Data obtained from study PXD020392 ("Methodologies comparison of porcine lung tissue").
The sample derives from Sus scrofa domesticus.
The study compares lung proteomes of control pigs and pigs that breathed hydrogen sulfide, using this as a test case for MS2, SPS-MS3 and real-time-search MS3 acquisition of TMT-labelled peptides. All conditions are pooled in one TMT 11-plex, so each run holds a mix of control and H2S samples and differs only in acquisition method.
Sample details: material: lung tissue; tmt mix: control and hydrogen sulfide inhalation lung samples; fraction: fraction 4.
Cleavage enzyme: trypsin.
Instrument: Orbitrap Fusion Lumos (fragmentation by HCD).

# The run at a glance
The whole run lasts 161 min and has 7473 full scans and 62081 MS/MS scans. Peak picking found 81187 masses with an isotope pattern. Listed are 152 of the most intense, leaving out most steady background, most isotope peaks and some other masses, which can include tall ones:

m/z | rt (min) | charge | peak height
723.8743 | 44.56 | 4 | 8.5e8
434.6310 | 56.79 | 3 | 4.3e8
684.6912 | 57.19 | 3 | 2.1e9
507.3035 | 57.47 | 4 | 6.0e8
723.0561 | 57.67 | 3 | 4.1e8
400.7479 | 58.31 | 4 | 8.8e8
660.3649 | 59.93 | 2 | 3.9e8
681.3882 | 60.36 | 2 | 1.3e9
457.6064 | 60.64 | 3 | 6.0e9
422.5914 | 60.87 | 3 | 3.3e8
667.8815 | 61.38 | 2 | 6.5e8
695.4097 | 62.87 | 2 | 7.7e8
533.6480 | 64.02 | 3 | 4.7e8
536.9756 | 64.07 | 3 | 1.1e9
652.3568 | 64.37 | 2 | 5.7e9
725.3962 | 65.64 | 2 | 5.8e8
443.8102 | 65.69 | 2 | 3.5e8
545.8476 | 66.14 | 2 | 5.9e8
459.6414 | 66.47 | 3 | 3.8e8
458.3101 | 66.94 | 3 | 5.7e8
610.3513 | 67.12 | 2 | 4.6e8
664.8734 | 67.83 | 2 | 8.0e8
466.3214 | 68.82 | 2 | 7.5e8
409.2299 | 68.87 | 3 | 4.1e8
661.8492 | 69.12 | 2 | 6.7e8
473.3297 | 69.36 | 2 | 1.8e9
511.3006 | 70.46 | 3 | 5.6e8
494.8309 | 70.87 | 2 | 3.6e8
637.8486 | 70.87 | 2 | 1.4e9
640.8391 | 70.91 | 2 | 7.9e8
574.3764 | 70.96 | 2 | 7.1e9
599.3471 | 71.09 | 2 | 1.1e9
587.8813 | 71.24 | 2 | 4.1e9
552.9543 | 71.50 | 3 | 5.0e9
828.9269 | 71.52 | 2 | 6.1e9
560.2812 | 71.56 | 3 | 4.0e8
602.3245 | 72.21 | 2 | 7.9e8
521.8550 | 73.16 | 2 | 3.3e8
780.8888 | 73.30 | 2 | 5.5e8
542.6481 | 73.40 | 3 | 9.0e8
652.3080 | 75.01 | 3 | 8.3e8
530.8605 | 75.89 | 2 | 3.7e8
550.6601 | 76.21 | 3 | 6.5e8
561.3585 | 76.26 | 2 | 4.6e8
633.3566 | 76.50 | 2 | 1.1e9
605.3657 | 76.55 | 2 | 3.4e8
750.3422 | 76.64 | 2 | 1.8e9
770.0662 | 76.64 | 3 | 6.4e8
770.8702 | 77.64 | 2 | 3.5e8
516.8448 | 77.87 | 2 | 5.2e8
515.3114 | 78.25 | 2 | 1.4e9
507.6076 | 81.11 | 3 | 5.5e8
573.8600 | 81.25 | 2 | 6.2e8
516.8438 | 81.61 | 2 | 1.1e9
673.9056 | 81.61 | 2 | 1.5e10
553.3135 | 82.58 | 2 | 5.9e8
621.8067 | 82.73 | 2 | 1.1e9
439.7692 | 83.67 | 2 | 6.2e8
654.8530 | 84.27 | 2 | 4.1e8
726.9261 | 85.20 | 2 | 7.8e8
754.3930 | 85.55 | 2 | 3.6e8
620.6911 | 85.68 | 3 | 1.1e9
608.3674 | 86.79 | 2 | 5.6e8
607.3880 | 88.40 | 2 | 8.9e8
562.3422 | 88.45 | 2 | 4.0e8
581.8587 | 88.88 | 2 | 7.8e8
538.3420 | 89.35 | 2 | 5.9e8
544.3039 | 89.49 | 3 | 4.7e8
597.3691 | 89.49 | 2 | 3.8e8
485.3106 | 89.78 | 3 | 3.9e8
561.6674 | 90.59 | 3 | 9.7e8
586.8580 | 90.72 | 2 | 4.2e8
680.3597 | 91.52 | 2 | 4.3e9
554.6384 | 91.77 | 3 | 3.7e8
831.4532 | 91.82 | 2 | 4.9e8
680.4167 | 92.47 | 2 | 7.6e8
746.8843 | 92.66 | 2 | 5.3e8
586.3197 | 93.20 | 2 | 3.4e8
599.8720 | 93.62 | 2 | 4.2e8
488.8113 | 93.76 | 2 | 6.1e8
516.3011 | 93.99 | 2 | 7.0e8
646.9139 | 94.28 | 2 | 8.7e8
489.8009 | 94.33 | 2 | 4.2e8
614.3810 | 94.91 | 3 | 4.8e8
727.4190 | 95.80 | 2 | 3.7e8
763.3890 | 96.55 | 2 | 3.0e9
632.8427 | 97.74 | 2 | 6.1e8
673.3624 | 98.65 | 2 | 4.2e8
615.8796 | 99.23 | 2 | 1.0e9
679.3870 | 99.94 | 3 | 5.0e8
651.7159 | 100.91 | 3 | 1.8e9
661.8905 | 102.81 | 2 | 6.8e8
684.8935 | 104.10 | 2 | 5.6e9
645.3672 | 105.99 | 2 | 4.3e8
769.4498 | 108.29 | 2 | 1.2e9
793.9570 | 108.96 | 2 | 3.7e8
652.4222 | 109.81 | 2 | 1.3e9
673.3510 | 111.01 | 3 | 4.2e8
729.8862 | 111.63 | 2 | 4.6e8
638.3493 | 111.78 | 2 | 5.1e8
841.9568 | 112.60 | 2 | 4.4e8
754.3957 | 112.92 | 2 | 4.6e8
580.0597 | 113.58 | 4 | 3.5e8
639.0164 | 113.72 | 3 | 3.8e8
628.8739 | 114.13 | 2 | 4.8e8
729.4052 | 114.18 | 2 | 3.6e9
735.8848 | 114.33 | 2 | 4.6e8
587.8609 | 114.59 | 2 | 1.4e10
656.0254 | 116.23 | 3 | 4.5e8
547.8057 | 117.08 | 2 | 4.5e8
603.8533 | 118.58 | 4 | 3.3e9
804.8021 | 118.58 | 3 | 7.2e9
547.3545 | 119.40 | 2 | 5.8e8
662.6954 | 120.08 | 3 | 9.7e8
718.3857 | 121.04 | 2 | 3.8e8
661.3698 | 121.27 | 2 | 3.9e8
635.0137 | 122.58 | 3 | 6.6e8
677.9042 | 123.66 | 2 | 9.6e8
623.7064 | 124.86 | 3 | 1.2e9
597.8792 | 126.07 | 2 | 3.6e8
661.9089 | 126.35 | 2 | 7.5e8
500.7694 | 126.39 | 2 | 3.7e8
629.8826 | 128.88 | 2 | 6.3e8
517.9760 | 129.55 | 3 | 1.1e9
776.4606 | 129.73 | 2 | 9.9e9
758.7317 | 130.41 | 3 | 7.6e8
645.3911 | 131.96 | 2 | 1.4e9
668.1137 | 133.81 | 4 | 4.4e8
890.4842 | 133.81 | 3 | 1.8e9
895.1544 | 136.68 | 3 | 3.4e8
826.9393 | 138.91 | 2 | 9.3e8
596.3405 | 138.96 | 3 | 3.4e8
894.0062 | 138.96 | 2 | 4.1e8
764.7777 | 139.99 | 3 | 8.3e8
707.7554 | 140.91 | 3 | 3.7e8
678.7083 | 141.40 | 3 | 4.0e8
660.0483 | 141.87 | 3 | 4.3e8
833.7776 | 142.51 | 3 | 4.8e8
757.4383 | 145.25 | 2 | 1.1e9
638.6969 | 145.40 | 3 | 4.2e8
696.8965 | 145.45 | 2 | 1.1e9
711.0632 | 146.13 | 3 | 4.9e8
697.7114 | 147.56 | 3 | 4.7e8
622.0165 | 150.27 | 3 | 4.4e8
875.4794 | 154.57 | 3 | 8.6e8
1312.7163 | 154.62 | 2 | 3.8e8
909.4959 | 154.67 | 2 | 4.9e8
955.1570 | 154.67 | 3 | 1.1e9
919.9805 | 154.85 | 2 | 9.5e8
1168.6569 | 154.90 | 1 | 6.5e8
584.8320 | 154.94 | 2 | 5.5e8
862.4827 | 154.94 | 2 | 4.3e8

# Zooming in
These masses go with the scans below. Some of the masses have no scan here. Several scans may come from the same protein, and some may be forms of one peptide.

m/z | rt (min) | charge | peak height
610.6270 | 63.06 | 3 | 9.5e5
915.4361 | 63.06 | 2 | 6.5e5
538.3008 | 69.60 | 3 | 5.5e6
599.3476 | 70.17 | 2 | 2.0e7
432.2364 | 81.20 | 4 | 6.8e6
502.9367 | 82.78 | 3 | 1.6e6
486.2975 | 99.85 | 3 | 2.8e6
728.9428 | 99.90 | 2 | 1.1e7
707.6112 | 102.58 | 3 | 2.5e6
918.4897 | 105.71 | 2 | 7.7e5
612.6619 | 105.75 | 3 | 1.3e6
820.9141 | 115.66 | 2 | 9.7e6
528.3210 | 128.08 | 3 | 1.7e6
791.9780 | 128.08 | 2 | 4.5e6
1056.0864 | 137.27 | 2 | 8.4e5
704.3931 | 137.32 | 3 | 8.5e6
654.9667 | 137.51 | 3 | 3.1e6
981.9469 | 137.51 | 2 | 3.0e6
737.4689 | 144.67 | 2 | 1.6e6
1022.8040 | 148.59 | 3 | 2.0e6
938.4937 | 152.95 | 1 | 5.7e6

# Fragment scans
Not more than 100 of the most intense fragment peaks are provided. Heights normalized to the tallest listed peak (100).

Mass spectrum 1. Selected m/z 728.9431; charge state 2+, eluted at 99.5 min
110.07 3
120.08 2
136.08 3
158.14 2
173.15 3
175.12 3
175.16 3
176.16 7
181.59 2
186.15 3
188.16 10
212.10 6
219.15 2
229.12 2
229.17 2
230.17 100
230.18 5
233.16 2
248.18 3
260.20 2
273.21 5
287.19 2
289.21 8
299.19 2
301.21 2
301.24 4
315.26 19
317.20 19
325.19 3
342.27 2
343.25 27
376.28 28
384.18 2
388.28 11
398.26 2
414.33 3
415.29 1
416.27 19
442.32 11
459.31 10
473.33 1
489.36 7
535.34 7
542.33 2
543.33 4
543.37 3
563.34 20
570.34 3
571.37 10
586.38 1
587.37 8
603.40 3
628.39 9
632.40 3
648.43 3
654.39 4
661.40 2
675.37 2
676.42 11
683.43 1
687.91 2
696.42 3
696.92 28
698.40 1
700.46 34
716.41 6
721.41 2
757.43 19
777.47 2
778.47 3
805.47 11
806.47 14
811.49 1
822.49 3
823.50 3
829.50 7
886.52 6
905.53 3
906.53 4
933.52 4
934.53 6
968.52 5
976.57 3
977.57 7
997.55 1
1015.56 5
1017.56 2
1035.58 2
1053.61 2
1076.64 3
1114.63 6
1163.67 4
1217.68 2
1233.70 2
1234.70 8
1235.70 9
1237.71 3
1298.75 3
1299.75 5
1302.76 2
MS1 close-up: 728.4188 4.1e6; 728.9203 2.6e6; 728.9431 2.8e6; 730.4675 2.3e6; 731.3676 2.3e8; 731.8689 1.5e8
First choice: [+229.1629]-IVEGEPNLK[+229.1629] (high)
Source protein: Polymeric immunoglobulin receptor (Q9N2H7)
Fragment ions: 230.17 [cleaved tag] | 700.46 [y4] | 376.28 [y1] | 343.25 [b1] | 315.26 [a1] | 757.43 [b5] | 442.32 [b2] | 571.37 [b3] | 628.39 [b4] | 489.36 [y2] | 829.50 [y5] | 886.52 [y6] | 1114.63 [y8] | 1015.56 [y7] | 968.52 [b7] | 603.40 [y3] | 543.37 [a3] | 325.19 [PNL internal] | 414.33 [a2] | 586.38 [y3-NH3] | 683.43 [y4-NH3] | 997.55 [y7-H2O] | 811.49 [y5-H2O]

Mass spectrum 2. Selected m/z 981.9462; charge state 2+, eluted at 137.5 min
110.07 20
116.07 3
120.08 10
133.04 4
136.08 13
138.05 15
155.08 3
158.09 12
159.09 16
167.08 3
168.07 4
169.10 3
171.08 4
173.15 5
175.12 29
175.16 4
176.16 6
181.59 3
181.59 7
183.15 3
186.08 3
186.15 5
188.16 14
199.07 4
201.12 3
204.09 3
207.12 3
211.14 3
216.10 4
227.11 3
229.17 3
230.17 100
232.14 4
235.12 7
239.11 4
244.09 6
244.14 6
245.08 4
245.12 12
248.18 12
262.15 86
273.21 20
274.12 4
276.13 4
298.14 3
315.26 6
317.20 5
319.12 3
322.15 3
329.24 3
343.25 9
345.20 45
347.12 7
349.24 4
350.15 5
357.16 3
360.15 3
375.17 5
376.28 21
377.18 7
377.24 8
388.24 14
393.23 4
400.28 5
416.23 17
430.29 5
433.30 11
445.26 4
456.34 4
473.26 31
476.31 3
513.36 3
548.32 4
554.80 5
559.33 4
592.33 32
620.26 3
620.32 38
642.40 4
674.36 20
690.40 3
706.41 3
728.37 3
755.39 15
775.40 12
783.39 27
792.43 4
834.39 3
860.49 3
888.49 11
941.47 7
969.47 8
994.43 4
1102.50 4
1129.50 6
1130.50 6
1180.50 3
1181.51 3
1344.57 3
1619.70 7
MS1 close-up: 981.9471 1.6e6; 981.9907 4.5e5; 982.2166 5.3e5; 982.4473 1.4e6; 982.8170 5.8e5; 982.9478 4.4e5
First choice: [+229.1629]-DAGFYWC[+57.0215]LTNEDSR (high)
Source protein: Polymeric immunoglobulin receptor (Q9N2H7)
Fragment ions: 230.17 [cleaved tag] | 262.15 [y2] | 345.20 [b1] | 620.32 [b4] | 592.33 [a4] | 473.26 [b3] | 175.12 [y1] | 783.39 [b5] | 416.23 [b2] | 159.09 [immonium W] | 755.39 [a5] | 388.24 [a2] | 136.08 [immonium Y] | 158.09 [y1-NH3] | 245.12 [y2-NH3] | 120.08 [immonium F] | 969.47 [b6] | 941.47 [a6] | 377.18 [y3] | 347.12 [WC[+57.0215] internal] | 244.09 [NE internal] | 1130.50 [b7 isotope] | 244.14 [y2-H2O] | 1129.50 [b7] | 350.15 [YW internal] | 317.20 [a1] | 375.17 [C[+57.0215]LT internal] | 994.43 [y8] | 274.12 [C[+57.0215]L internal] | 216.10 [TN internal] | 133.04 [immonium C(cam)] | 445.26 [a3] | 245.08 [ED internal] | 276.13 [AGF internal] | 319.12 [WC[+57.0215]-CO internal] | 1181.51 [y9 isotope] | 357.16 [C[+57.0215]LT-H2O internal] | 834.39 [y7] | 322.15 [YW-CO internal] | 620.26 [y5] | 360.15 [y3-NH3] | 1180.50 [y9]

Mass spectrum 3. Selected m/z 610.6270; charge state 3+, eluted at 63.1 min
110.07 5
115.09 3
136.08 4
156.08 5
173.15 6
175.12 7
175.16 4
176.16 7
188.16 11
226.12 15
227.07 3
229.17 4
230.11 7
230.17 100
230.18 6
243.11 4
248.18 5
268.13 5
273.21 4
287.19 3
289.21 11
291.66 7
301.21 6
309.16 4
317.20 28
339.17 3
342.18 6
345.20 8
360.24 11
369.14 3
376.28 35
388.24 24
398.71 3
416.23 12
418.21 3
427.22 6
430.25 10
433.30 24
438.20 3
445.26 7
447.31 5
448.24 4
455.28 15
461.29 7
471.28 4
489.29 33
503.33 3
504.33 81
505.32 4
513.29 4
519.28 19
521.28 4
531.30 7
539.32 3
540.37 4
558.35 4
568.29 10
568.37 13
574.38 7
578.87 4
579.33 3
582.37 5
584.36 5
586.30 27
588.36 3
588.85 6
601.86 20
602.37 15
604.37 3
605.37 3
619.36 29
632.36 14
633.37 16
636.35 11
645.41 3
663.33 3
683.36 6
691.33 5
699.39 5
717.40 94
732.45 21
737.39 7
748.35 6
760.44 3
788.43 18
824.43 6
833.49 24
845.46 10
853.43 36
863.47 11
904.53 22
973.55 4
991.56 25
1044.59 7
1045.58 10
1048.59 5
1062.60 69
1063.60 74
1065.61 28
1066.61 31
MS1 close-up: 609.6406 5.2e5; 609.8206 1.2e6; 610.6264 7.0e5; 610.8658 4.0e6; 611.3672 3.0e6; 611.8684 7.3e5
First choice: [+229.1629]-AETC[+57.0215]GSGNSTGYQIR (fairly high)
Source protein: ATP-dependent DNA/RNA helicase DHX36 (A0A8D1GH15)
Fragment ions: 230.17 [cleaved tag] | 636.35 [y5] | 430.25 [b2] | 531.30 [b3] | 175.12 [y1] | 737.39 [y6] | 748.35 [b5] | 301.21 [b1] | 824.43 [y7] | 691.33 [b4] | 136.08 [immonium Y] | 513.29 [b3-H2O] | 273.21 [a1] | 663.33 [a4] | 579.33 [y4]

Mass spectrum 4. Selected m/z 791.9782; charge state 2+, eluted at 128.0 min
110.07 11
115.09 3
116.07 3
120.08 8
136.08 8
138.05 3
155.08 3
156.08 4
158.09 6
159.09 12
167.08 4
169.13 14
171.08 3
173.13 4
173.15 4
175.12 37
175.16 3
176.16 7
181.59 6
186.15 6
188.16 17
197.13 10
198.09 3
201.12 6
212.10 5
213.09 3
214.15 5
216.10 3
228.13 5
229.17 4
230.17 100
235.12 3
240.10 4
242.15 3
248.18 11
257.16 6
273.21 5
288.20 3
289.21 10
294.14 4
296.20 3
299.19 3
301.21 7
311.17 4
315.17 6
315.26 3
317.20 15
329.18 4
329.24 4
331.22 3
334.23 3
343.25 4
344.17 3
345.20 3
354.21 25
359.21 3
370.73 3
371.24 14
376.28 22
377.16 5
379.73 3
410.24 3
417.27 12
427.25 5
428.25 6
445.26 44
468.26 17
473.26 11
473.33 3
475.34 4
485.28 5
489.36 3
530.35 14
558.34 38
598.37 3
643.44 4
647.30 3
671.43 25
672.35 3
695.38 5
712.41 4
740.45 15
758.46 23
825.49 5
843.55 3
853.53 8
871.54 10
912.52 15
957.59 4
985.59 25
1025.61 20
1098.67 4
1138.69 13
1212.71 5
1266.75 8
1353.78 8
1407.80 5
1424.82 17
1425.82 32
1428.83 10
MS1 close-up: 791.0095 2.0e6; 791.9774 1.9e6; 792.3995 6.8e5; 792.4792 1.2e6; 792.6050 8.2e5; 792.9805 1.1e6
First choice: [+229.1629]-SQIISLNLNPVR (high)
Source protein: Polymeric immunoglobulin receptor (Q9N2H7)
Fragment ions: 230.17 [cleaved tag] | 445.26 [b2] | 558.34 [b3] | 175.12 [y1] | 985.59 [b7] | 354.21 [y3-NH3] | 671.43 [b4] | 758.46 [b5] | 1025.61 [y9] | 468.26 [y4-NH3] | 317.20 [b1] | 912.52 [y8] | 740.45 [b5-H2O] | 530.35 [a3] | 169.13 [PV-CO internal] | 371.24 [y3] | 1138.69 [y10] | 417.27 [a2] | 289.21 [a1] | 197.13 [PV internal] | 871.54 [b6] | 853.53 [b6-H2O] | 1266.75 [y11] | 201.12 [IS internal] | 315.17 [SLN internal] | 158.09 [y1-NH3] | 428.25 [ISLN internal] | 257.16 [y2-NH3] | 427.25 [b2-H2O] | 212.10 [NP internal] | 1212.71 [b9] | 825.49 [y7] | 214.15 [QI-CO internal] | 485.28 [y4] | 228.13 [LN internal] | 695.38 [y6-NH3] | 712.41 [y6] | 311.17 [NPV internal] | 1098.67 [b8] | 643.44 [a4] | 173.13 [IS-CO internal] | 957.59 [a7] | 598.37 [y5] | 242.15 [QI internal] | 843.55 [a6]

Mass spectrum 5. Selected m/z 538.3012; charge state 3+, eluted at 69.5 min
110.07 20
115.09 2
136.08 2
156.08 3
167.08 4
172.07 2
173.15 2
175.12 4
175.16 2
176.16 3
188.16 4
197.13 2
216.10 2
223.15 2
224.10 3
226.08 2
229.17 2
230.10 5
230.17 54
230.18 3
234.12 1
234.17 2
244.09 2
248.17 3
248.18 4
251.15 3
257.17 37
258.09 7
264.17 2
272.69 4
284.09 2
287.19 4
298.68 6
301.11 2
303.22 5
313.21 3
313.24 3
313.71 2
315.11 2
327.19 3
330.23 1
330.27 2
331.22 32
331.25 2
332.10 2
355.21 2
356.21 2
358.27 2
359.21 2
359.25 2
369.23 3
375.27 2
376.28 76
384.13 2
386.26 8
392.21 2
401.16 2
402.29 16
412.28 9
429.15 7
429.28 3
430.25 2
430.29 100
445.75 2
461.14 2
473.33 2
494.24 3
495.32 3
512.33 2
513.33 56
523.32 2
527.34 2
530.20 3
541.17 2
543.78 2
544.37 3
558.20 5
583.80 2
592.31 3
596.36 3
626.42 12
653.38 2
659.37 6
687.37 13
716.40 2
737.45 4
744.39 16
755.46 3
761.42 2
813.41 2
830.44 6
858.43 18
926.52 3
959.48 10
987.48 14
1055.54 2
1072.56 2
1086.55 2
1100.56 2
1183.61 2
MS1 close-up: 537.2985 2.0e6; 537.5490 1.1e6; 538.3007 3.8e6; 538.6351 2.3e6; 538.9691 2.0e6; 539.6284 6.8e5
First choice: [+229.1629]-TVPC[+57.0215]GNELHK[+229.1629] (high)
Source protein: RAB31, member RAS oncogene family (RAB31, A0A0B8S023)
Fragment ions: 430.29 [b2] | 376.28 [y1] | 513.33 [y2] | 230.17 [cleaved tag] | 257.17 [y2 2+] | 331.22 [b1] | 110.07 [immonium H] | 858.43 [b6] | 402.29 [a2] | 744.39 [b5] | 987.48 [b7] | 687.37 [b4] | 626.42 [y3] | 959.48 [a7] | 412.28 [b2-H2O] | 258.09 [PC[+57.0215] internal] | 429.15 [PC[+57.0215]GN internal] | 659.37 [a4] | 830.44 [a6] | 303.22 [a1] | 558.20 [PC[+57.0215]GNE internal] | 230.10 [PC[+57.0215]-CO internal] | 737.45 [y4-H2O] | 755.46 [y4] | 926.52 [y6] | 592.31 [y8 2+] | 495.32 [y2-H2O] | 369.23 [y4-H2O 2+] | 251.15 [LH internal] | 716.40 [a5] | 1100.56 [b8] | 315.11 [PC[+57.0215]G internal] | 358.27 [y1-H2O] | 313.71 [y3 2+] | 1183.61 [y8] | 244.09 [NE internal] | 226.08 [NE-H2O internal] | 301.11 [GNE internal] | 461.14 [C[+57.0215]GNE internal] | 332.10 [C[+57.0215]GN internal] | 172.07 [GN internal] | 359.25 [y1-NH3] | 583.80 [y8-NH3 2+] | 1072.56 [a8] | 223.15 [LH-CO internal] | 197.13 [VP internal] | 1086.55 [y7] | 543.78 [y7 2+] | 216.10 [NE-CO internal] | 527.34 [b3]

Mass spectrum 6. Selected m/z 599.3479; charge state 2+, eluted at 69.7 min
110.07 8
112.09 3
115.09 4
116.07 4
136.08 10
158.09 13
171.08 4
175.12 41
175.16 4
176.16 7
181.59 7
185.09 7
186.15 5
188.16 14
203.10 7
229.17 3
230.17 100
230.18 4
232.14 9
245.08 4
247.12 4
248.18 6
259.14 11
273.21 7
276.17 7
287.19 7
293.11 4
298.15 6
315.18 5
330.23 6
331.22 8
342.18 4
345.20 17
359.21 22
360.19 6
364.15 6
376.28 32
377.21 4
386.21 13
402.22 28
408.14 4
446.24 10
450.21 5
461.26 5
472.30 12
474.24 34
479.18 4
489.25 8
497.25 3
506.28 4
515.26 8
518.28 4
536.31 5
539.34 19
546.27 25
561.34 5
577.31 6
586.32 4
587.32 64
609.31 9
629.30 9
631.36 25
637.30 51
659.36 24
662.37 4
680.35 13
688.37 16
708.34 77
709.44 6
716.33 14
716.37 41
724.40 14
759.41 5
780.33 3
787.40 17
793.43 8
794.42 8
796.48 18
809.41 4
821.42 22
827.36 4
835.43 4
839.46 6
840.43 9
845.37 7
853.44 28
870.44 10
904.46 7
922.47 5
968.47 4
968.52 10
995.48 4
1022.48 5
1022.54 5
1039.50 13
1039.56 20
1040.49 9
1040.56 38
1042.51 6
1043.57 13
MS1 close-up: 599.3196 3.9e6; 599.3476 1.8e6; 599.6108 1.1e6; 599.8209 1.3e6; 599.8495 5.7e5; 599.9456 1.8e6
First choice: [+229.1629]-GDSGLYK[+229.1629] (fairly high)
Source protein: Polymeric immunoglobulin receptor (Q9N2H7)
Fragment ions: 230.17 [cleaved tag] | 376.28 [y1] | 402.22 [b2] | 631.36 [a5] | 546.27 [b4] | 659.36 [b5] | 539.34 [y2] | 796.48 [y5] | 136.08 [immonium Y] | 489.25 [b3] | 287.19 [b1] | 709.44 [y4] | 461.26 [a3] | 518.28 [a4]
Looks chimeric with: [+229.1629]-ELDEATESNEAM[+15.9949]GR [z=3] - 175.12 [y1] | 232.14 [y2] | 450.21 [y4] | 472.30 [b2] | 587.32 [b3] | 716.37 [b4] | 780.33 [y7] | 787.40 [b5]

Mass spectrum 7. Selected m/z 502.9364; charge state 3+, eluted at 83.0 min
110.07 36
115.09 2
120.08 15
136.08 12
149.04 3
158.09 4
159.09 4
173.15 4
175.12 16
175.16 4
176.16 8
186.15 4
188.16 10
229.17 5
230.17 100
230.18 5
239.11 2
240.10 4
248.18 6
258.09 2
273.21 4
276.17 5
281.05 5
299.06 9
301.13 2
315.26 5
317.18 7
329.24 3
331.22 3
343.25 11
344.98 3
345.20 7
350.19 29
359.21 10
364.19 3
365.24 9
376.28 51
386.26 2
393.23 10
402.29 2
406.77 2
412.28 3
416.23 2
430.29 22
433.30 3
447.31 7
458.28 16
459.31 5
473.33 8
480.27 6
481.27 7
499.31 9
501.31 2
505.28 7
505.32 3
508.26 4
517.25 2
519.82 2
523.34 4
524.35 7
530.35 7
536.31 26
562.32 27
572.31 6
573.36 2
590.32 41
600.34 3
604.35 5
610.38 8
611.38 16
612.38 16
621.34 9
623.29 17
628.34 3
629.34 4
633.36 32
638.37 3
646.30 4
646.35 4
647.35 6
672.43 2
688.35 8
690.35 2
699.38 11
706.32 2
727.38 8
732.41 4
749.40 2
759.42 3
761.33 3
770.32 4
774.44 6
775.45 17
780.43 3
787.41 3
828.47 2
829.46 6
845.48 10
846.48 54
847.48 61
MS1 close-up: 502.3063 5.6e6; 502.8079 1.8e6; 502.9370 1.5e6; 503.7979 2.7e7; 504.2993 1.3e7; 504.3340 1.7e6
First choice: [+229.1629]-LSC[+57.0215]HFPC[+57.0215]K[+229.1629] (high)
Source protein: Polymeric immunoglobulin receptor (Q9N2H7)
Fragment ions: 230.17 [cleaved tag] | 376.28 [y1] | 590.32 [b3] | 110.07 [immonium H] | 633.36 [y3] | 562.32 [a3] | 536.31 [y2] | 430.29 [b2] | 120.08 [immonium F] | 699.38 [a4] | 343.25 [b1] | 727.38 [b4] | 317.18 [y3 2+] | 572.31 [b3-H2O] | 315.26 [a1] | 780.43 [y4] | 364.19 [b4 2+] | 412.28 [b2-H2O] | 402.29 [a2]

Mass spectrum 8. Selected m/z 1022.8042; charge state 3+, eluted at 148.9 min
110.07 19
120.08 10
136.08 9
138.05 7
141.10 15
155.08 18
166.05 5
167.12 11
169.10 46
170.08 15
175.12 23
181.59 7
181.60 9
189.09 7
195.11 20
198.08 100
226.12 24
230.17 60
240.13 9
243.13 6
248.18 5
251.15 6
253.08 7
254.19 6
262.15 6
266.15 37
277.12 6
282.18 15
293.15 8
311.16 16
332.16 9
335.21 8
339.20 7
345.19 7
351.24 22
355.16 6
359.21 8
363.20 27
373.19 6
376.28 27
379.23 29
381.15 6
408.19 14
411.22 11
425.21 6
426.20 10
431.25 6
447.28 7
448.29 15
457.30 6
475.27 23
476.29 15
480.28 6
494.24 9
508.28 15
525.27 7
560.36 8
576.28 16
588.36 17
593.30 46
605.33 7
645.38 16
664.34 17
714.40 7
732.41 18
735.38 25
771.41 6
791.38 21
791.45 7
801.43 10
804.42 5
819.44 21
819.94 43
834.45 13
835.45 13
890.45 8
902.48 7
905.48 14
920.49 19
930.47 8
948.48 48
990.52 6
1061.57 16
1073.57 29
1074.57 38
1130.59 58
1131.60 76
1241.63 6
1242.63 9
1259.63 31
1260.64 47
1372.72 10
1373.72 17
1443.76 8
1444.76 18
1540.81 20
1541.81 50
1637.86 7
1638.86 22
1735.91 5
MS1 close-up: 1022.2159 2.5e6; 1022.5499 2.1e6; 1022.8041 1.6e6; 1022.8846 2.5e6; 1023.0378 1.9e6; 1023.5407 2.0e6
First choice: unassigned

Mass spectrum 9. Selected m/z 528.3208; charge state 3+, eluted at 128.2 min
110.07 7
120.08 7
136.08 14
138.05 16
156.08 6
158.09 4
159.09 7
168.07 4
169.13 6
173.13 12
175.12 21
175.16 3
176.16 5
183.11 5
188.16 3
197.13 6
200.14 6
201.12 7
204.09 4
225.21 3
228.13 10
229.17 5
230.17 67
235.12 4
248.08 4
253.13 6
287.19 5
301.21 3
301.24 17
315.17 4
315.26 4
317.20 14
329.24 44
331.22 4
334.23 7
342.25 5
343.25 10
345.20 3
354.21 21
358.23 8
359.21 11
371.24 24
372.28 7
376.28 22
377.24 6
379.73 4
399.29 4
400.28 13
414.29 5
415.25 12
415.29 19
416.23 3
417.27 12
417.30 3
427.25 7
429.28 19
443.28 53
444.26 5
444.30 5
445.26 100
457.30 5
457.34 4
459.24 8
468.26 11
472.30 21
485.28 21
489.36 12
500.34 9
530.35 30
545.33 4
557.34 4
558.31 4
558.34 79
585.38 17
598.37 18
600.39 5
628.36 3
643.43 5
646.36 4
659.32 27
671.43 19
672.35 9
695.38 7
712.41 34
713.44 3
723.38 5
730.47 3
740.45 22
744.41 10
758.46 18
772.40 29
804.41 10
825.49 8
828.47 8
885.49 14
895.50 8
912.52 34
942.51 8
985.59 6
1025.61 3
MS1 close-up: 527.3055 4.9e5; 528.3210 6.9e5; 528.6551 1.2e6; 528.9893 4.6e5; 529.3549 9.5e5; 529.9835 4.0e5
Same neutral mass as scan 4, at another charge and at about the same time. Recurring here: scan 4's y1, y3, y4, y5, y6, y7, y8 and y9.
First choice: [+229.1629]-SQIISLNLNPVR (high)
Source protein: Polymeric immunoglobulin receptor (Q9N2H7)
Fragment ions: 445.26 [b2] | 558.34 [b3] | 230.17 [cleaved tag] | 712.41 [y6] | 912.52 [y8] | 530.35 [a3] | 371.24 [y3] | 740.45 [b5-H2O] | 175.12 [y1] | 354.21 [y3-NH3] | 485.28 [y4] | 671.43 [b4] | 758.46 [b5] | 598.37 [y5] | 317.20 [b1] | 173.13 [IS-CO internal] | 417.27 [a2] | 468.26 [y4-NH3] | 228.13 [LN internal] | 895.50 [y8-NH3] | 825.49 [y7] | 427.25 [b2-H2O] | 695.38 [y6-NH3] | 201.12 [IS internal] | 200.14 [LN-CO internal] | 169.13 [PV-CO internal] | 197.13 [PV internal] | 985.59 [b7] | 183.11 [IS-H2O internal] | 643.43 [a4] | 315.17 [SLN internal] | 158.09 [y1-NH3] | 730.47 [a5] | 1025.61 [y9]

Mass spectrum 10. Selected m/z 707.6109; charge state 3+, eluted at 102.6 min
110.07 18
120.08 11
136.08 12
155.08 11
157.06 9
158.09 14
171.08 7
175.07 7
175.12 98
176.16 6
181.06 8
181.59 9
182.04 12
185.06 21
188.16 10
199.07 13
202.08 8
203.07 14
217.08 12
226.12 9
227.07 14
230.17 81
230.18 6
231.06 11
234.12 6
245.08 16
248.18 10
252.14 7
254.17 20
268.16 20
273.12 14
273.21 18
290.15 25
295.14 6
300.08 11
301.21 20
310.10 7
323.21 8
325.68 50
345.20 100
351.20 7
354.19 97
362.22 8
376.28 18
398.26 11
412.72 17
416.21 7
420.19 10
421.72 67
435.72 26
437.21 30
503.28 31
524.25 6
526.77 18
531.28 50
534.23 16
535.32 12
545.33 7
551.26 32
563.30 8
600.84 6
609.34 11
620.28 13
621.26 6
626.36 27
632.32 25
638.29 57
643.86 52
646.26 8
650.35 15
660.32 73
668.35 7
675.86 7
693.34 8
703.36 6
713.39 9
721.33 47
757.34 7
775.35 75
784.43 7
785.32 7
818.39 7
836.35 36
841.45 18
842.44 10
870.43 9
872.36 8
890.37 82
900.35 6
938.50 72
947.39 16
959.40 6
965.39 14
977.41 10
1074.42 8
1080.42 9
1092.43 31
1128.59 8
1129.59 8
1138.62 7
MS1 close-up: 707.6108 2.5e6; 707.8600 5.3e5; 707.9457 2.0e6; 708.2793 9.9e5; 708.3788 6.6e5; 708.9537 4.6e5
First choice: [+229.1629]-DWEDDSDEDM[+15.9949]SNFDR (high)
Source protein: Prostaglandin E synthase 3 (A0A4X1W7V8)
Fragment ions: 345.20 [b1] | 175.12 [y1] | 890.37 [b5] | 230.17 [cleaved tag] | 775.35 [b4] | 660.32 [b3] | 638.29 [y5] | 531.28 [b2] | 721.33 [y6-CH4SO] | 836.35 [y7-CH4SO] | 551.26 [y4] | 1092.43 [b7] | 503.28 [a2] | 437.21 [y3] | 632.32 [a3] | 290.15 [y2] | 185.06 [DS-H2O internal] | 534.23 [y4-NH3] | 245.08 [ED internal] | 227.07 [ED-H2O internal] | 158.09 [y1-NH3] | 273.12 [y2-NH3] | 965.39 [y8-CH4SO] | 203.07 [DS internal] | 620.28 [y5-H2O] | 217.08 [ED-CO internal] | 231.06 [DD internal] | 120.08 [immonium F] | 977.41 [b6] | 420.19 [y3-NH3] | 1080.42 [y9-CH4SO] | 202.08 [SN internal] | 872.36 [b5-H2O] | 1074.42 [b7-H2O] | 757.34 [b4-H2O] | 785.32 [y6] | 175.07 [DS-CO internal] | 959.40 [b6-H2O] | 900.35 [y7] | 621.26 [y5-NH3]

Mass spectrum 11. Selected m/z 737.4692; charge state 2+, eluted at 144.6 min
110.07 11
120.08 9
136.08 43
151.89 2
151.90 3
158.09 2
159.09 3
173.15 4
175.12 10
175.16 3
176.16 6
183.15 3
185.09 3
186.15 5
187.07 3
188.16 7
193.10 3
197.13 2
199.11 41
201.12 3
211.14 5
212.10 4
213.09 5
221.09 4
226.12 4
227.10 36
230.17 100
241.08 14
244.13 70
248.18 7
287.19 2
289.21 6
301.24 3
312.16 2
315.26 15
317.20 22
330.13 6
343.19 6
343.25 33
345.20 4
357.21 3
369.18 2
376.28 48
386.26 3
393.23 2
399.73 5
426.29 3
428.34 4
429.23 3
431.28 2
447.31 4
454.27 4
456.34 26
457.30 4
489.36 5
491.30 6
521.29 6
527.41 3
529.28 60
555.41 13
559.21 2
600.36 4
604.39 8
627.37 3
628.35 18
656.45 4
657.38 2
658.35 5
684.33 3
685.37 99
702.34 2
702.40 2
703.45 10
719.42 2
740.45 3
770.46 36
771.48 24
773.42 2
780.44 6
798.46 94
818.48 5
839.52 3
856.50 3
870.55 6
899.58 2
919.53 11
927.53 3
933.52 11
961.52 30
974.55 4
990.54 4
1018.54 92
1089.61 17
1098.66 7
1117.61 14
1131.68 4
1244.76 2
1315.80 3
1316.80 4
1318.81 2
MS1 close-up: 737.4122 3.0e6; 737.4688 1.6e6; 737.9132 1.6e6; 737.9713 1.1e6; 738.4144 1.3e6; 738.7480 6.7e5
First choice: [+229.1629]-LLVTDVLDK[+229.1629] (high)
Source protein: Interferon-induced helicase C domain-containing protein 1 (MDA5, A0A2S1PVX7)
Fragment ions: 230.17 [cleaved tag] | 376.28 [y1] | 343.25 [b1] | 456.34 [b2] | 771.48 [b5] | 315.26 [a1] | 555.41 [b3] | 919.53 [y6] | 703.45 [y4] | 604.39 [y3] | 1098.66 [b8] | 491.30 [y2] | 870.55 [b6] | 818.48 [y5] | 1131.68 [y8] | 428.34 [a2] | 656.45 [b4] | 527.41 [a3]

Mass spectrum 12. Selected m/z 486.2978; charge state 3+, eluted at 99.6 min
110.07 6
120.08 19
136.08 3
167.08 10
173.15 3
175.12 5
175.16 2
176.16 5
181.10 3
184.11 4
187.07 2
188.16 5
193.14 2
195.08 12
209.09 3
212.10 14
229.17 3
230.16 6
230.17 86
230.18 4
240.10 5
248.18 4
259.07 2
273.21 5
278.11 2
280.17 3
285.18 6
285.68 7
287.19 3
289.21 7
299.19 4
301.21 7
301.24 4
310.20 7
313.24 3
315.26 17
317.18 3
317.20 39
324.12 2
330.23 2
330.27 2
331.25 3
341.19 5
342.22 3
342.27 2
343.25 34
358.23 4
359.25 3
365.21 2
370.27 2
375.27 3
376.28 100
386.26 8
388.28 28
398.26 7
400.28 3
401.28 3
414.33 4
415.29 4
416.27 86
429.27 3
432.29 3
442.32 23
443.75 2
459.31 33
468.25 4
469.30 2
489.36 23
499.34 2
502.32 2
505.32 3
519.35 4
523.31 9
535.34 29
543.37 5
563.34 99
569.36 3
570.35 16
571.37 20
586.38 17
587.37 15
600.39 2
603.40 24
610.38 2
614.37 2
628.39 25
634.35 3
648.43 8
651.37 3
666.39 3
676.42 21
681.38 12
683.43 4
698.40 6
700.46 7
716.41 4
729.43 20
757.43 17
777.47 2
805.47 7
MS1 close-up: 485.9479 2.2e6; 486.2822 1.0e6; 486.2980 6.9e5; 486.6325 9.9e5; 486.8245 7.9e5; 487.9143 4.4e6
Same neutral mass as scan 1, at another charge and at about the same time. Shared peaks include scan 1's b2, b3, b4, b5, y1, y2, y3 and y4.
First choice: [+229.1629]-IVEGEPNLK[+229.1629] (high)
Source protein: Polymeric immunoglobulin receptor (Q9N2H7)
Fragment ions: 376.28 [y1] | 230.17 [cleaved tag] | 343.25 [b1] | 628.39 [b4] | 603.40 [y3] | 442.32 [b2] | 489.36 [y2] | 729.43 [a5] | 571.37 [b3] | 757.43 [b5] | 315.26 [a1] | 586.38 [y3-NH3] | 700.46 [y4] | 543.37 [a3] | 683.43 [y4-NH3] | 414.33 [a2] | 359.25 [y1-NH3] | 342.22 [y4-NH3 2+] | 600.39 [a4] | 610.38 [b4-H2O]

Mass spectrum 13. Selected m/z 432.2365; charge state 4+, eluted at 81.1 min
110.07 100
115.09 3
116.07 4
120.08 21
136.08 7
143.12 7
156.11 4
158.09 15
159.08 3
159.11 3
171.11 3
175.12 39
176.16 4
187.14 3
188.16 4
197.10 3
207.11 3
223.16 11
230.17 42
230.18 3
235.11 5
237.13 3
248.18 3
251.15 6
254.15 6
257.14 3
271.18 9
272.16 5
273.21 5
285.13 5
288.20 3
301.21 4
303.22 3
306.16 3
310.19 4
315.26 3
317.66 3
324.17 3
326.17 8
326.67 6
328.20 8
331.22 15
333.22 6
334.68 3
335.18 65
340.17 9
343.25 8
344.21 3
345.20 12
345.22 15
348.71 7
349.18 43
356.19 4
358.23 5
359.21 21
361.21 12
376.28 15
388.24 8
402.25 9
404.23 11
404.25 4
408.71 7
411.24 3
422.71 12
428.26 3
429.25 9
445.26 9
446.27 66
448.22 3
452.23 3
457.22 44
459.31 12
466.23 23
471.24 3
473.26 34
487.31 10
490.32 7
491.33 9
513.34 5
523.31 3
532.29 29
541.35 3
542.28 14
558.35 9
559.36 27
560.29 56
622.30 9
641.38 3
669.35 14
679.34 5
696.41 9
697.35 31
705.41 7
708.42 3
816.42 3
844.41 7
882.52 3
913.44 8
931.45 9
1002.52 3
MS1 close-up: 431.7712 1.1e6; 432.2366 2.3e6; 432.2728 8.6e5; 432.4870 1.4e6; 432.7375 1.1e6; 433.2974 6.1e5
First choice: [+229.1629]-ENSHFSVHITGLR (high)
Source protein: Polymeric immunoglobulin receptor (Q9N2H7)
Fragment ions: 110.07 [immonium H] | 446.27 [y4] | 560.29 [b3] | 457.22 [b6-H2O 2+] | 349.18 [b4 2+] | 230.17 [cleaved tag] | 175.12 [y1] | 473.26 [b2] | 697.35 [b4] | 532.29 [a3] | 559.36 [y5] | 466.23 [b6 2+] | 359.21 [b1] | 120.08 [immonium F] | 345.22 [y3] | 331.22 [a1] | 158.09 [y1-NH3] | 669.35 [a4] | 542.28 [b3-H2O] | 422.71 [b5 2+] | 223.16 [HI-CO internal] | 271.18 [y2-NH3] | 429.25 [y4-NH3] | 445.26 [a2] | 696.41 [y6] | 931.45 [b6] | 340.17 [b4-H2O 2+] | 328.20 [y3-NH3] | 913.44 [b6-H2O] | 143.12 [GL-CO internal] | 348.71 [y6 2+] | 844.41 [b5] | 251.15 [HI internal] | 254.15 [ITG-H2O internal] | 285.13 [HF internal] | 235.11 [FS internal] | 272.16 [ITG internal] | 679.34 [b4-H2O] | 882.52 [y8] | 816.42 [a5] | 428.26 [y4-H2O] | 324.17 [SVH internal] | 159.08 [TG internal] | 288.20 [y2] | 257.14 [HF-CO internal] | 237.13 [VH internal] | 306.16 [SVH-H2O internal] | 471.24 [HFSV internal] | 207.11 [FS-CO internal] | 541.35 [y5-H2O] | 171.11 [GL internal]

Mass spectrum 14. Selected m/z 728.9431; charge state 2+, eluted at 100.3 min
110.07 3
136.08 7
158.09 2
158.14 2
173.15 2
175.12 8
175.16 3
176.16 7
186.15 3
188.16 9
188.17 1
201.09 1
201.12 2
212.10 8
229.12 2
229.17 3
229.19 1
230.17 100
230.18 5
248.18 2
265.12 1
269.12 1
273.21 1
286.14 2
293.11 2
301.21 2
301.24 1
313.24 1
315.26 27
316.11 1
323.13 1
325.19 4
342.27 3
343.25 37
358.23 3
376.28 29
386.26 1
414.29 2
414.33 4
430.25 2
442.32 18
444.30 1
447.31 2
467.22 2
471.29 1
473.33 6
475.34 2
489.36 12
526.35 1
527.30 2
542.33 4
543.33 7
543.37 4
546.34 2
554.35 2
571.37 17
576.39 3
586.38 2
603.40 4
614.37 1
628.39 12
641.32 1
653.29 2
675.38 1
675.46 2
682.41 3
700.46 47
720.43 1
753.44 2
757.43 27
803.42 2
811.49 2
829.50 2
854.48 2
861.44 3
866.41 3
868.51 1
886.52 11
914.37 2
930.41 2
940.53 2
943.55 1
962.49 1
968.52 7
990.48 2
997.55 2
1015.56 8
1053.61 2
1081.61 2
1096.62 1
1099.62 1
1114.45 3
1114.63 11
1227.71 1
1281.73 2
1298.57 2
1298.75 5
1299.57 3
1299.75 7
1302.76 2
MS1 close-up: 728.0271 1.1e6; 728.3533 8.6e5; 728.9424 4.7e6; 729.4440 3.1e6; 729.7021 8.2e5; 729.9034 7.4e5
The same precursor as scan 1. Recurring here: scan 1's y1, y2, y3, y4, y5, y6, y7 and y8.
First choice: [+229.1629]-IVEGEPNLK[+229.1629] (high)
Source protein: Polymeric immunoglobulin receptor (Q9N2H7)
Fragment ions: 230.17 [cleaved tag] | 700.46 [y4] | 343.25 [b1] | 376.28 [y1] | 757.43 [b5] | 315.26 [a1] | 442.32 [b2] | 571.37 [b3] | 628.39 [b4] | 489.36 [y2] | 886.52 [y6] | 1114.63 [y8] | 1015.56 [y7] | 212.10 [PN internal] | 968.52 [b7] | 414.33 [a2] | 603.40 [y3] | 543.37 [a3] | 325.19 [PNL internal] | 829.50 [y5] | 201.12 [VE-CO internal] | 940.53 [a7] | 1053.61 [a8] | 229.12 [VE internal] | 1081.61 [b8] | 586.38 [y3-NH3] | 997.55 [y7-H2O] | 811.49 [y5-H2O] | 286.14 [VEG internal] | 854.48 [b6] | 1096.62 [y8-H2O] | 316.11 [EGE internal] | 720.43 [precursor-NH3 2+] | 868.51 [y6-H2O]
Looks chimeric with: [+229.1629]-LAEMEGEYER [z=2] - 175.12 [y1] | 414.29 [b2] | 467.22 [y3] | 543.33 [b3] | 653.29 [y5] | 803.42 [b5]

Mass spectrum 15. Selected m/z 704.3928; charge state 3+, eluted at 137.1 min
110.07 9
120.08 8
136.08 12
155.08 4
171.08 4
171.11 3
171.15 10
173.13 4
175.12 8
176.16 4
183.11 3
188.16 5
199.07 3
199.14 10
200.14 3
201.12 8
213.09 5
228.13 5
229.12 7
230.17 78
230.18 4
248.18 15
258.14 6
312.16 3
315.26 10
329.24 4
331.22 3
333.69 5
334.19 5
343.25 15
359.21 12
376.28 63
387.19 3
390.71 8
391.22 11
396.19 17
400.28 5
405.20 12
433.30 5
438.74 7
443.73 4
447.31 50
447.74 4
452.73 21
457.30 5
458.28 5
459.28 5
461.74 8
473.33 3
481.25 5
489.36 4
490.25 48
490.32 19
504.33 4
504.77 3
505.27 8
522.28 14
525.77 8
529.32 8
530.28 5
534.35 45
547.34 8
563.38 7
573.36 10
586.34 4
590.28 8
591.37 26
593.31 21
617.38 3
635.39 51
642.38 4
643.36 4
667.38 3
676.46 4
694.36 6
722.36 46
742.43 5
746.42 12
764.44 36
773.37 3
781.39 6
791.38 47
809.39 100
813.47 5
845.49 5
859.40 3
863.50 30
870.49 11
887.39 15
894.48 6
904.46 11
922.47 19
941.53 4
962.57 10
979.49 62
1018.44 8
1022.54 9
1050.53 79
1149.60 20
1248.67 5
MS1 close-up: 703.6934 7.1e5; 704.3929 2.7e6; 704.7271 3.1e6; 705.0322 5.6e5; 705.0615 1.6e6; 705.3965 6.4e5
First choice: [+229.1629]-EYAESIGAVVVETSAK[+229.1629] (high)
Source protein: RAB31, member RAS oncogene family (RAB31, A0A0B8S023)
Fragment ions: 809.39 [b5] | 1050.53 [b8] | 230.17 [cleaved tag] | 376.28 [y1] | 979.49 [b7] | 635.39 [y4] | 447.31 [y2] | 791.38 [b5-H2O] | 722.36 [b4] | 534.35 [y3] | 764.44 [y5] | 863.50 [y6] | 593.31 [b3] | 1149.60 [b9] | 922.47 [b6] | 522.28 [b2] | 359.21 [b1] | 746.42 [y5-H2O] | 136.08 [immonium Y] | 904.46 [b6-H2O] | 962.57 [y7] | 171.15 [VV-CO internal] | 199.14 [VV internal] | 1022.54 [a8] | 201.12 [SI internal] | 229.12 [VE internal] | 894.48 [a6] | 781.39 [a5] | 258.14 [SIG internal] | 694.36 [a4] | 228.13 [GAV internal] | 845.49 [y6-H2O] | 1248.67 [b10] | 173.13 [SI-CO internal] | 171.11 [IG internal] | 331.22 [a1] | 387.19 [ESIG internal] | 617.38 [y4-H2O] | 183.11 [SI-H2O internal]

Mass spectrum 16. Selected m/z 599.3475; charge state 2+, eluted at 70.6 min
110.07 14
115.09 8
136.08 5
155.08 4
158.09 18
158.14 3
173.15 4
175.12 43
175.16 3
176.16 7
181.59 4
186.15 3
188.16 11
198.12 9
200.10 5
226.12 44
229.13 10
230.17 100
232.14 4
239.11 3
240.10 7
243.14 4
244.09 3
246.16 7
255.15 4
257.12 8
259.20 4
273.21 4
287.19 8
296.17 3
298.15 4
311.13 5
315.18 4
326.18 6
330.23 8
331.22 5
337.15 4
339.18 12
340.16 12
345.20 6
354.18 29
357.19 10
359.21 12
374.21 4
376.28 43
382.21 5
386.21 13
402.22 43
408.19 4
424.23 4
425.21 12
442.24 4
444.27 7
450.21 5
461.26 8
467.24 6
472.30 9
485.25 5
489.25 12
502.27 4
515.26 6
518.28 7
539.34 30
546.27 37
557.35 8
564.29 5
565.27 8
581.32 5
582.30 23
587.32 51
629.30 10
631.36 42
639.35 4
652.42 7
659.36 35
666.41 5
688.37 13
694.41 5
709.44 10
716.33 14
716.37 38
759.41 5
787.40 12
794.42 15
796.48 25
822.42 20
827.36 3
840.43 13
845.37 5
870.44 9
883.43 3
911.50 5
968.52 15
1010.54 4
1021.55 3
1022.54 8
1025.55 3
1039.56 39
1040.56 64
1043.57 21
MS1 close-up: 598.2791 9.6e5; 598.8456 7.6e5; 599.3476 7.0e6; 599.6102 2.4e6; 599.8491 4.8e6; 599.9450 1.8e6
The same precursor as scan 6. Recurring here: that scan's b2, b3, b4, b5, y1, y2, y4 and y5.
First choice: [+229.1629]-GDSGLYK[+229.1629] (high)
Source protein: Polymeric immunoglobulin receptor (Q9N2H7)
Fragment ions: 230.17 [cleaved tag] | 402.22 [b2] | 376.28 [y1] | 631.36 [a5] | 546.27 [b4] | 659.36 [b5] | 539.34 [y2] | 796.48 [y5] | 822.42 [b6] | 794.42 [a6] | 489.25 [b3] | 709.44 [y4] | 287.19 [b1] | 461.26 [a3] | 652.42 [y3] | 518.28 [a4] | 136.08 [immonium Y] | 911.50 [y6] | 259.20 [a1]
Looks chimeric with: [+229.1629]-ELDEATESNEAM[+15.9949]GR [z=3] - 175.12 [y1] | 232.14 [y2] | 450.21 [y4] | 472.30 [b2] | 587.32 [b3] | 716.37 [b4] | 787.40 [b5]

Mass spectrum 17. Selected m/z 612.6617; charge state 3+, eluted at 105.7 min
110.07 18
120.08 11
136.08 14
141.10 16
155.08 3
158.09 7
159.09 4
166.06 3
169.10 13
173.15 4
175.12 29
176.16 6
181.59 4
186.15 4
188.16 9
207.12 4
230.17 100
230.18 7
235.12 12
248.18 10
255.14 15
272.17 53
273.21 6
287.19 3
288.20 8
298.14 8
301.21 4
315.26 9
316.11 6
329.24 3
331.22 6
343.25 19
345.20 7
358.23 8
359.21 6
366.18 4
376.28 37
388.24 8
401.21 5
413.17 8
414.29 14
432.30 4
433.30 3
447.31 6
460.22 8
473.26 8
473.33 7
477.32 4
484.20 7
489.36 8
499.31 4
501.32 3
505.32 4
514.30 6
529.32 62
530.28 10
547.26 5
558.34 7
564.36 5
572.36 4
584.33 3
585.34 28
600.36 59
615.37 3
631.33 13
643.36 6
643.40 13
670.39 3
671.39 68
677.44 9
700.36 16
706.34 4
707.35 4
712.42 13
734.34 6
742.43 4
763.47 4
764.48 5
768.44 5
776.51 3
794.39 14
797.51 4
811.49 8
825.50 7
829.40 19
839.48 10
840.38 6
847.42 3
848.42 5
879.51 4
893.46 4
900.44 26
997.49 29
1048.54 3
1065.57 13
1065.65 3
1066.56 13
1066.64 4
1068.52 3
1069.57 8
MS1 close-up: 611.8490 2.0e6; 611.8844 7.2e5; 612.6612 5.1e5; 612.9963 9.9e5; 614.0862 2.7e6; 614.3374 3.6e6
First choice: [+229.1629]-LAN[+0.9840]AAPAPAEDAIEPR (high)
Source protein: Polymeric immunoglobulin receptor (Q9N2H7)
Fragment ions: 230.17 [cleaved tag] | 671.39 [b5] | 529.32 [b3] | 600.36 [b4] | 272.17 [y2] | 175.12 [y1] | 997.49 [y9] | 585.34 [y5] | 900.44 [y8] | 343.25 [b1] | 829.40 [y7] | 141.10 [AP-CO internal] | 700.36 [y6] | 255.14 [y2-NH3] | 414.29 [b2] | 169.10 [AP internal] | 643.40 [a5] | 839.48 [b7] | 315.26 [a1] | 811.49 [a7] | 413.17 [PAED internal] | 298.14 [PAE internal] | 158.09 [y1-NH3] | 484.20 [PAEDA internal] | 316.11 [AED internal] | 514.30 [y4] | 768.44 [b6] | 401.21 [y3] | 572.36 [a4] | 501.32 [a3] | 1068.52 [y10]

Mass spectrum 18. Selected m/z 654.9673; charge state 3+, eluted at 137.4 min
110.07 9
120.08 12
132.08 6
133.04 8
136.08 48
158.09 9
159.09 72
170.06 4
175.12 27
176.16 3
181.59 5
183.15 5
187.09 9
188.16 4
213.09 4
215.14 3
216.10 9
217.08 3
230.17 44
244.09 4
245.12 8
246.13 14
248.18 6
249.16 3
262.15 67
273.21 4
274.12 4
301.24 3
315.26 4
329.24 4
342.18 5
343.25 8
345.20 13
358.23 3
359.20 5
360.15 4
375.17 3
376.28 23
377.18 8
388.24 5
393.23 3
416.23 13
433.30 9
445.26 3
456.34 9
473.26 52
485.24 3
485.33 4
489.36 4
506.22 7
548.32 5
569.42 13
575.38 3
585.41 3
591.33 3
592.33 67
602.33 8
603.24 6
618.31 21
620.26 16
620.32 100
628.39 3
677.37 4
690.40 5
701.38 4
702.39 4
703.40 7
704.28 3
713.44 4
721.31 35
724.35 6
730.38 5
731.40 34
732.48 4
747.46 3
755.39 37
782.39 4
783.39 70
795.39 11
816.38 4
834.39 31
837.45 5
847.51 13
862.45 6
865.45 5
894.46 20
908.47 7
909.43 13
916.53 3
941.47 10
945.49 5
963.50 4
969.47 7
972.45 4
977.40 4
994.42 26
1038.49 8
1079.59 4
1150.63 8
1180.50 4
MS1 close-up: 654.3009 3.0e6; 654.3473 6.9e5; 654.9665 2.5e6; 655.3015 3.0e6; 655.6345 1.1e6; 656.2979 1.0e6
The same neutral mass as scan 2, in a different charge state and at about the same time. Shared peaks include scan 2's b6, y1, y2, y3, y5, y7, y8 and y9.
First choice: [+229.1629]-DAGFYWC[+57.0215]LTNEDSR (high)
Source protein: Polymeric immunoglobulin receptor (Q9N2H7)
Fragment ions: 620.32 [b4] | 159.09 [immonium W] | 783.39 [b5] | 262.15 [y2] | 592.33 [a4] | 473.26 [b3] | 136.08 [immonium Y] | 230.17 [cleaved tag] | 755.39 [a5] | 721.31 [y6] | 834.39 [y7] | 175.12 [y1] | 994.42 [y8] | 620.26 [y5] | 246.13 [C[+57.0215]L-CO internal] | 416.23 [b2] | 345.20 [b1] | 120.08 [immonium F] | 941.47 [a6] | 158.09 [y1-NH3] | 216.10 [TN internal] | 377.18 [y3] | 245.12 [y2-NH3] | 133.04 [immonium C(cam)] | 969.47 [b6] | 506.22 [y4] | 603.24 [y5-NH3] | 388.24 [a2] | 1180.50 [y9] | 977.40 [y8-NH3] | 244.09 [NE internal] | 360.15 [y3-NH3] | 274.12 [C[+57.0215]L internal] | 816.38 [y7-H2O] | 704.28 [y6-NH3] | 445.26 [a3] | 375.17 [C[+57.0215]LT internal] | 215.14 [LT internal]

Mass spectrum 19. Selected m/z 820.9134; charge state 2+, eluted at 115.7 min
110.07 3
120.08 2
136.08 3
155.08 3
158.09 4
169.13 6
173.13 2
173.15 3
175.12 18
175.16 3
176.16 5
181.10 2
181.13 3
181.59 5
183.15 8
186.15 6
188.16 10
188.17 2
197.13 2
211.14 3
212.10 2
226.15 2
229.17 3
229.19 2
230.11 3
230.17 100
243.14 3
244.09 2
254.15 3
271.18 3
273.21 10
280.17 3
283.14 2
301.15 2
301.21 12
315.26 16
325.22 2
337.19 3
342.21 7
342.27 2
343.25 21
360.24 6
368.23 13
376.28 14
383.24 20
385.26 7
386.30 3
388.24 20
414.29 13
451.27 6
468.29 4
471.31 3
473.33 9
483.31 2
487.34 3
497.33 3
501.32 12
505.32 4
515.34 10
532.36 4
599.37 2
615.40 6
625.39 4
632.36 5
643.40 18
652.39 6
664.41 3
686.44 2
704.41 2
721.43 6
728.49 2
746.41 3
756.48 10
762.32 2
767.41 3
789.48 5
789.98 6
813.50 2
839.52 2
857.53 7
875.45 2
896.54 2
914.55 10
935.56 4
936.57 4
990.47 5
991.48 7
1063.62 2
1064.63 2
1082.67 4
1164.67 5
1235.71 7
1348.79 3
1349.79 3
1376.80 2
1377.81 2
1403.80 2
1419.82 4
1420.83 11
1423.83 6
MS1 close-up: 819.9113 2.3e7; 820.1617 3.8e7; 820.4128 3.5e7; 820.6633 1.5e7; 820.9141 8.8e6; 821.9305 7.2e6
First choice: no peptide assigned
Some peaks fit a peptide that may have been co-isolated: [+229.1629]-ASLMNEDFEK[+229.1629] [z=2] - 376.28 [y1] | 388.24 [b2] | 501.32 [b3] | 505.32 [y2] | 632.36 [b4] | 652.39 [y3] | 746.41 [b5] | 767.41 [y4] | 875.45 [b6] | 990.47 [b7]

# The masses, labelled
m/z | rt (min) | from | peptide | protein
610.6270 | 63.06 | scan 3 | [+229.1629]-AETC[+57.0215]GSGNSTGYQIR | ATP-dependent DNA/RNA helicase DHX36 (A0A8D1GH15)
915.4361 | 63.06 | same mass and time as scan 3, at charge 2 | [+229.1629]-AETC[+57.0215]GSGNSTGYQIR | ATP-dependent DNA/RNA helicase DHX36 (A0A8D1GH15)
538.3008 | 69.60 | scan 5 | [+229.1629]-TVPC[+57.0215]GNELHK[+229.1629] | RAB31
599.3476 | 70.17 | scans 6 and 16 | [+229.1629]-GDSGLYK[+229.1629] | Polymeric immunoglobulin receptor (Q9N2H7)
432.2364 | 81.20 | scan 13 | [+229.1629]-ENSHFSVHITGLR | Polymeric immunoglobulin receptor (Q9N2H7)
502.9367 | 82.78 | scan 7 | [+229.1629]-LSC[+57.0215]HFPC[+57.0215]K[+229.1629] | Polymeric immunoglobulin receptor (Q9N2H7)
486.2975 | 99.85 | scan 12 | [+229.1629]-IVEGEPNLK[+229.1629] | Polymeric immunoglobulin receptor (Q9N2H7)
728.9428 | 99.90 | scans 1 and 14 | [+229.1629]-IVEGEPNLK[+229.1629] | Polymeric immunoglobulin receptor (Q9N2H7)
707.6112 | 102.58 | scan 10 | [+229.1629]-DWEDDSDEDM[+15.9949]SNFDR | Prostaglandin E synthase 3 (A0A4X1W7V8)
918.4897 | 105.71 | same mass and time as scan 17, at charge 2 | [+229.1629]-LAN[+0.9840]AAPAPAEDAIEPR | Polymeric immunoglobulin receptor (Q9N2H7)
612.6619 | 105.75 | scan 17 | [+229.1629]-LAN[+0.9840]AAPAPAEDAIEPR | Polymeric immunoglobulin receptor (Q9N2H7)
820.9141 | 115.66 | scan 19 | unlabelled | -
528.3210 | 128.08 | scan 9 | [+229.1629]-SQIISLNLNPVR | Polymeric immunoglobulin receptor (Q9N2H7)
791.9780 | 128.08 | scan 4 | [+229.1629]-SQIISLNLNPVR | Polymeric immunoglobulin receptor (Q9N2H7)
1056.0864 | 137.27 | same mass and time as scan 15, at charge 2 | [+229.1629]-EYAESIGAVVVETSAK[+229.1629] | RAB31
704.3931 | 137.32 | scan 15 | [+229.1629]-EYAESIGAVVVETSAK[+229.1629] | RAB31
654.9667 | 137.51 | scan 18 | [+229.1629]-DAGFYWC[+57.0215]LTNEDSR | Polymeric immunoglobulin receptor (Q9N2H7)
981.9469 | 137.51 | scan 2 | [+229.1629]-DAGFYWC[+57.0215]LTNEDSR | Polymeric immunoglobulin receptor (Q9N2H7)
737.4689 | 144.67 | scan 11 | [+229.1629]-LLVTDVLDK[+229.1629] | MDA5
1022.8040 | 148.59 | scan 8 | unlabelled | -
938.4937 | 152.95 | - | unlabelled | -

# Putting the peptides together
- Scans 1, 2, 4, 6, 7, 9, 12, 13, 14, 16, 17 and 18: 7 peptides of Polymeric immunoglobulin receptor (Q9N2H7). These scans cover residues 103-109, 299-311, 430-443, 452-460, 475-482, 519-530 and 569-584 of its 758 residues.
- Scans 5 and 15: 2 peptides of RAB31, member RAS oncogene family (RAB31, A0A0B8S023). These scans cover residues 47-56 and 136-151 of its 195 residues.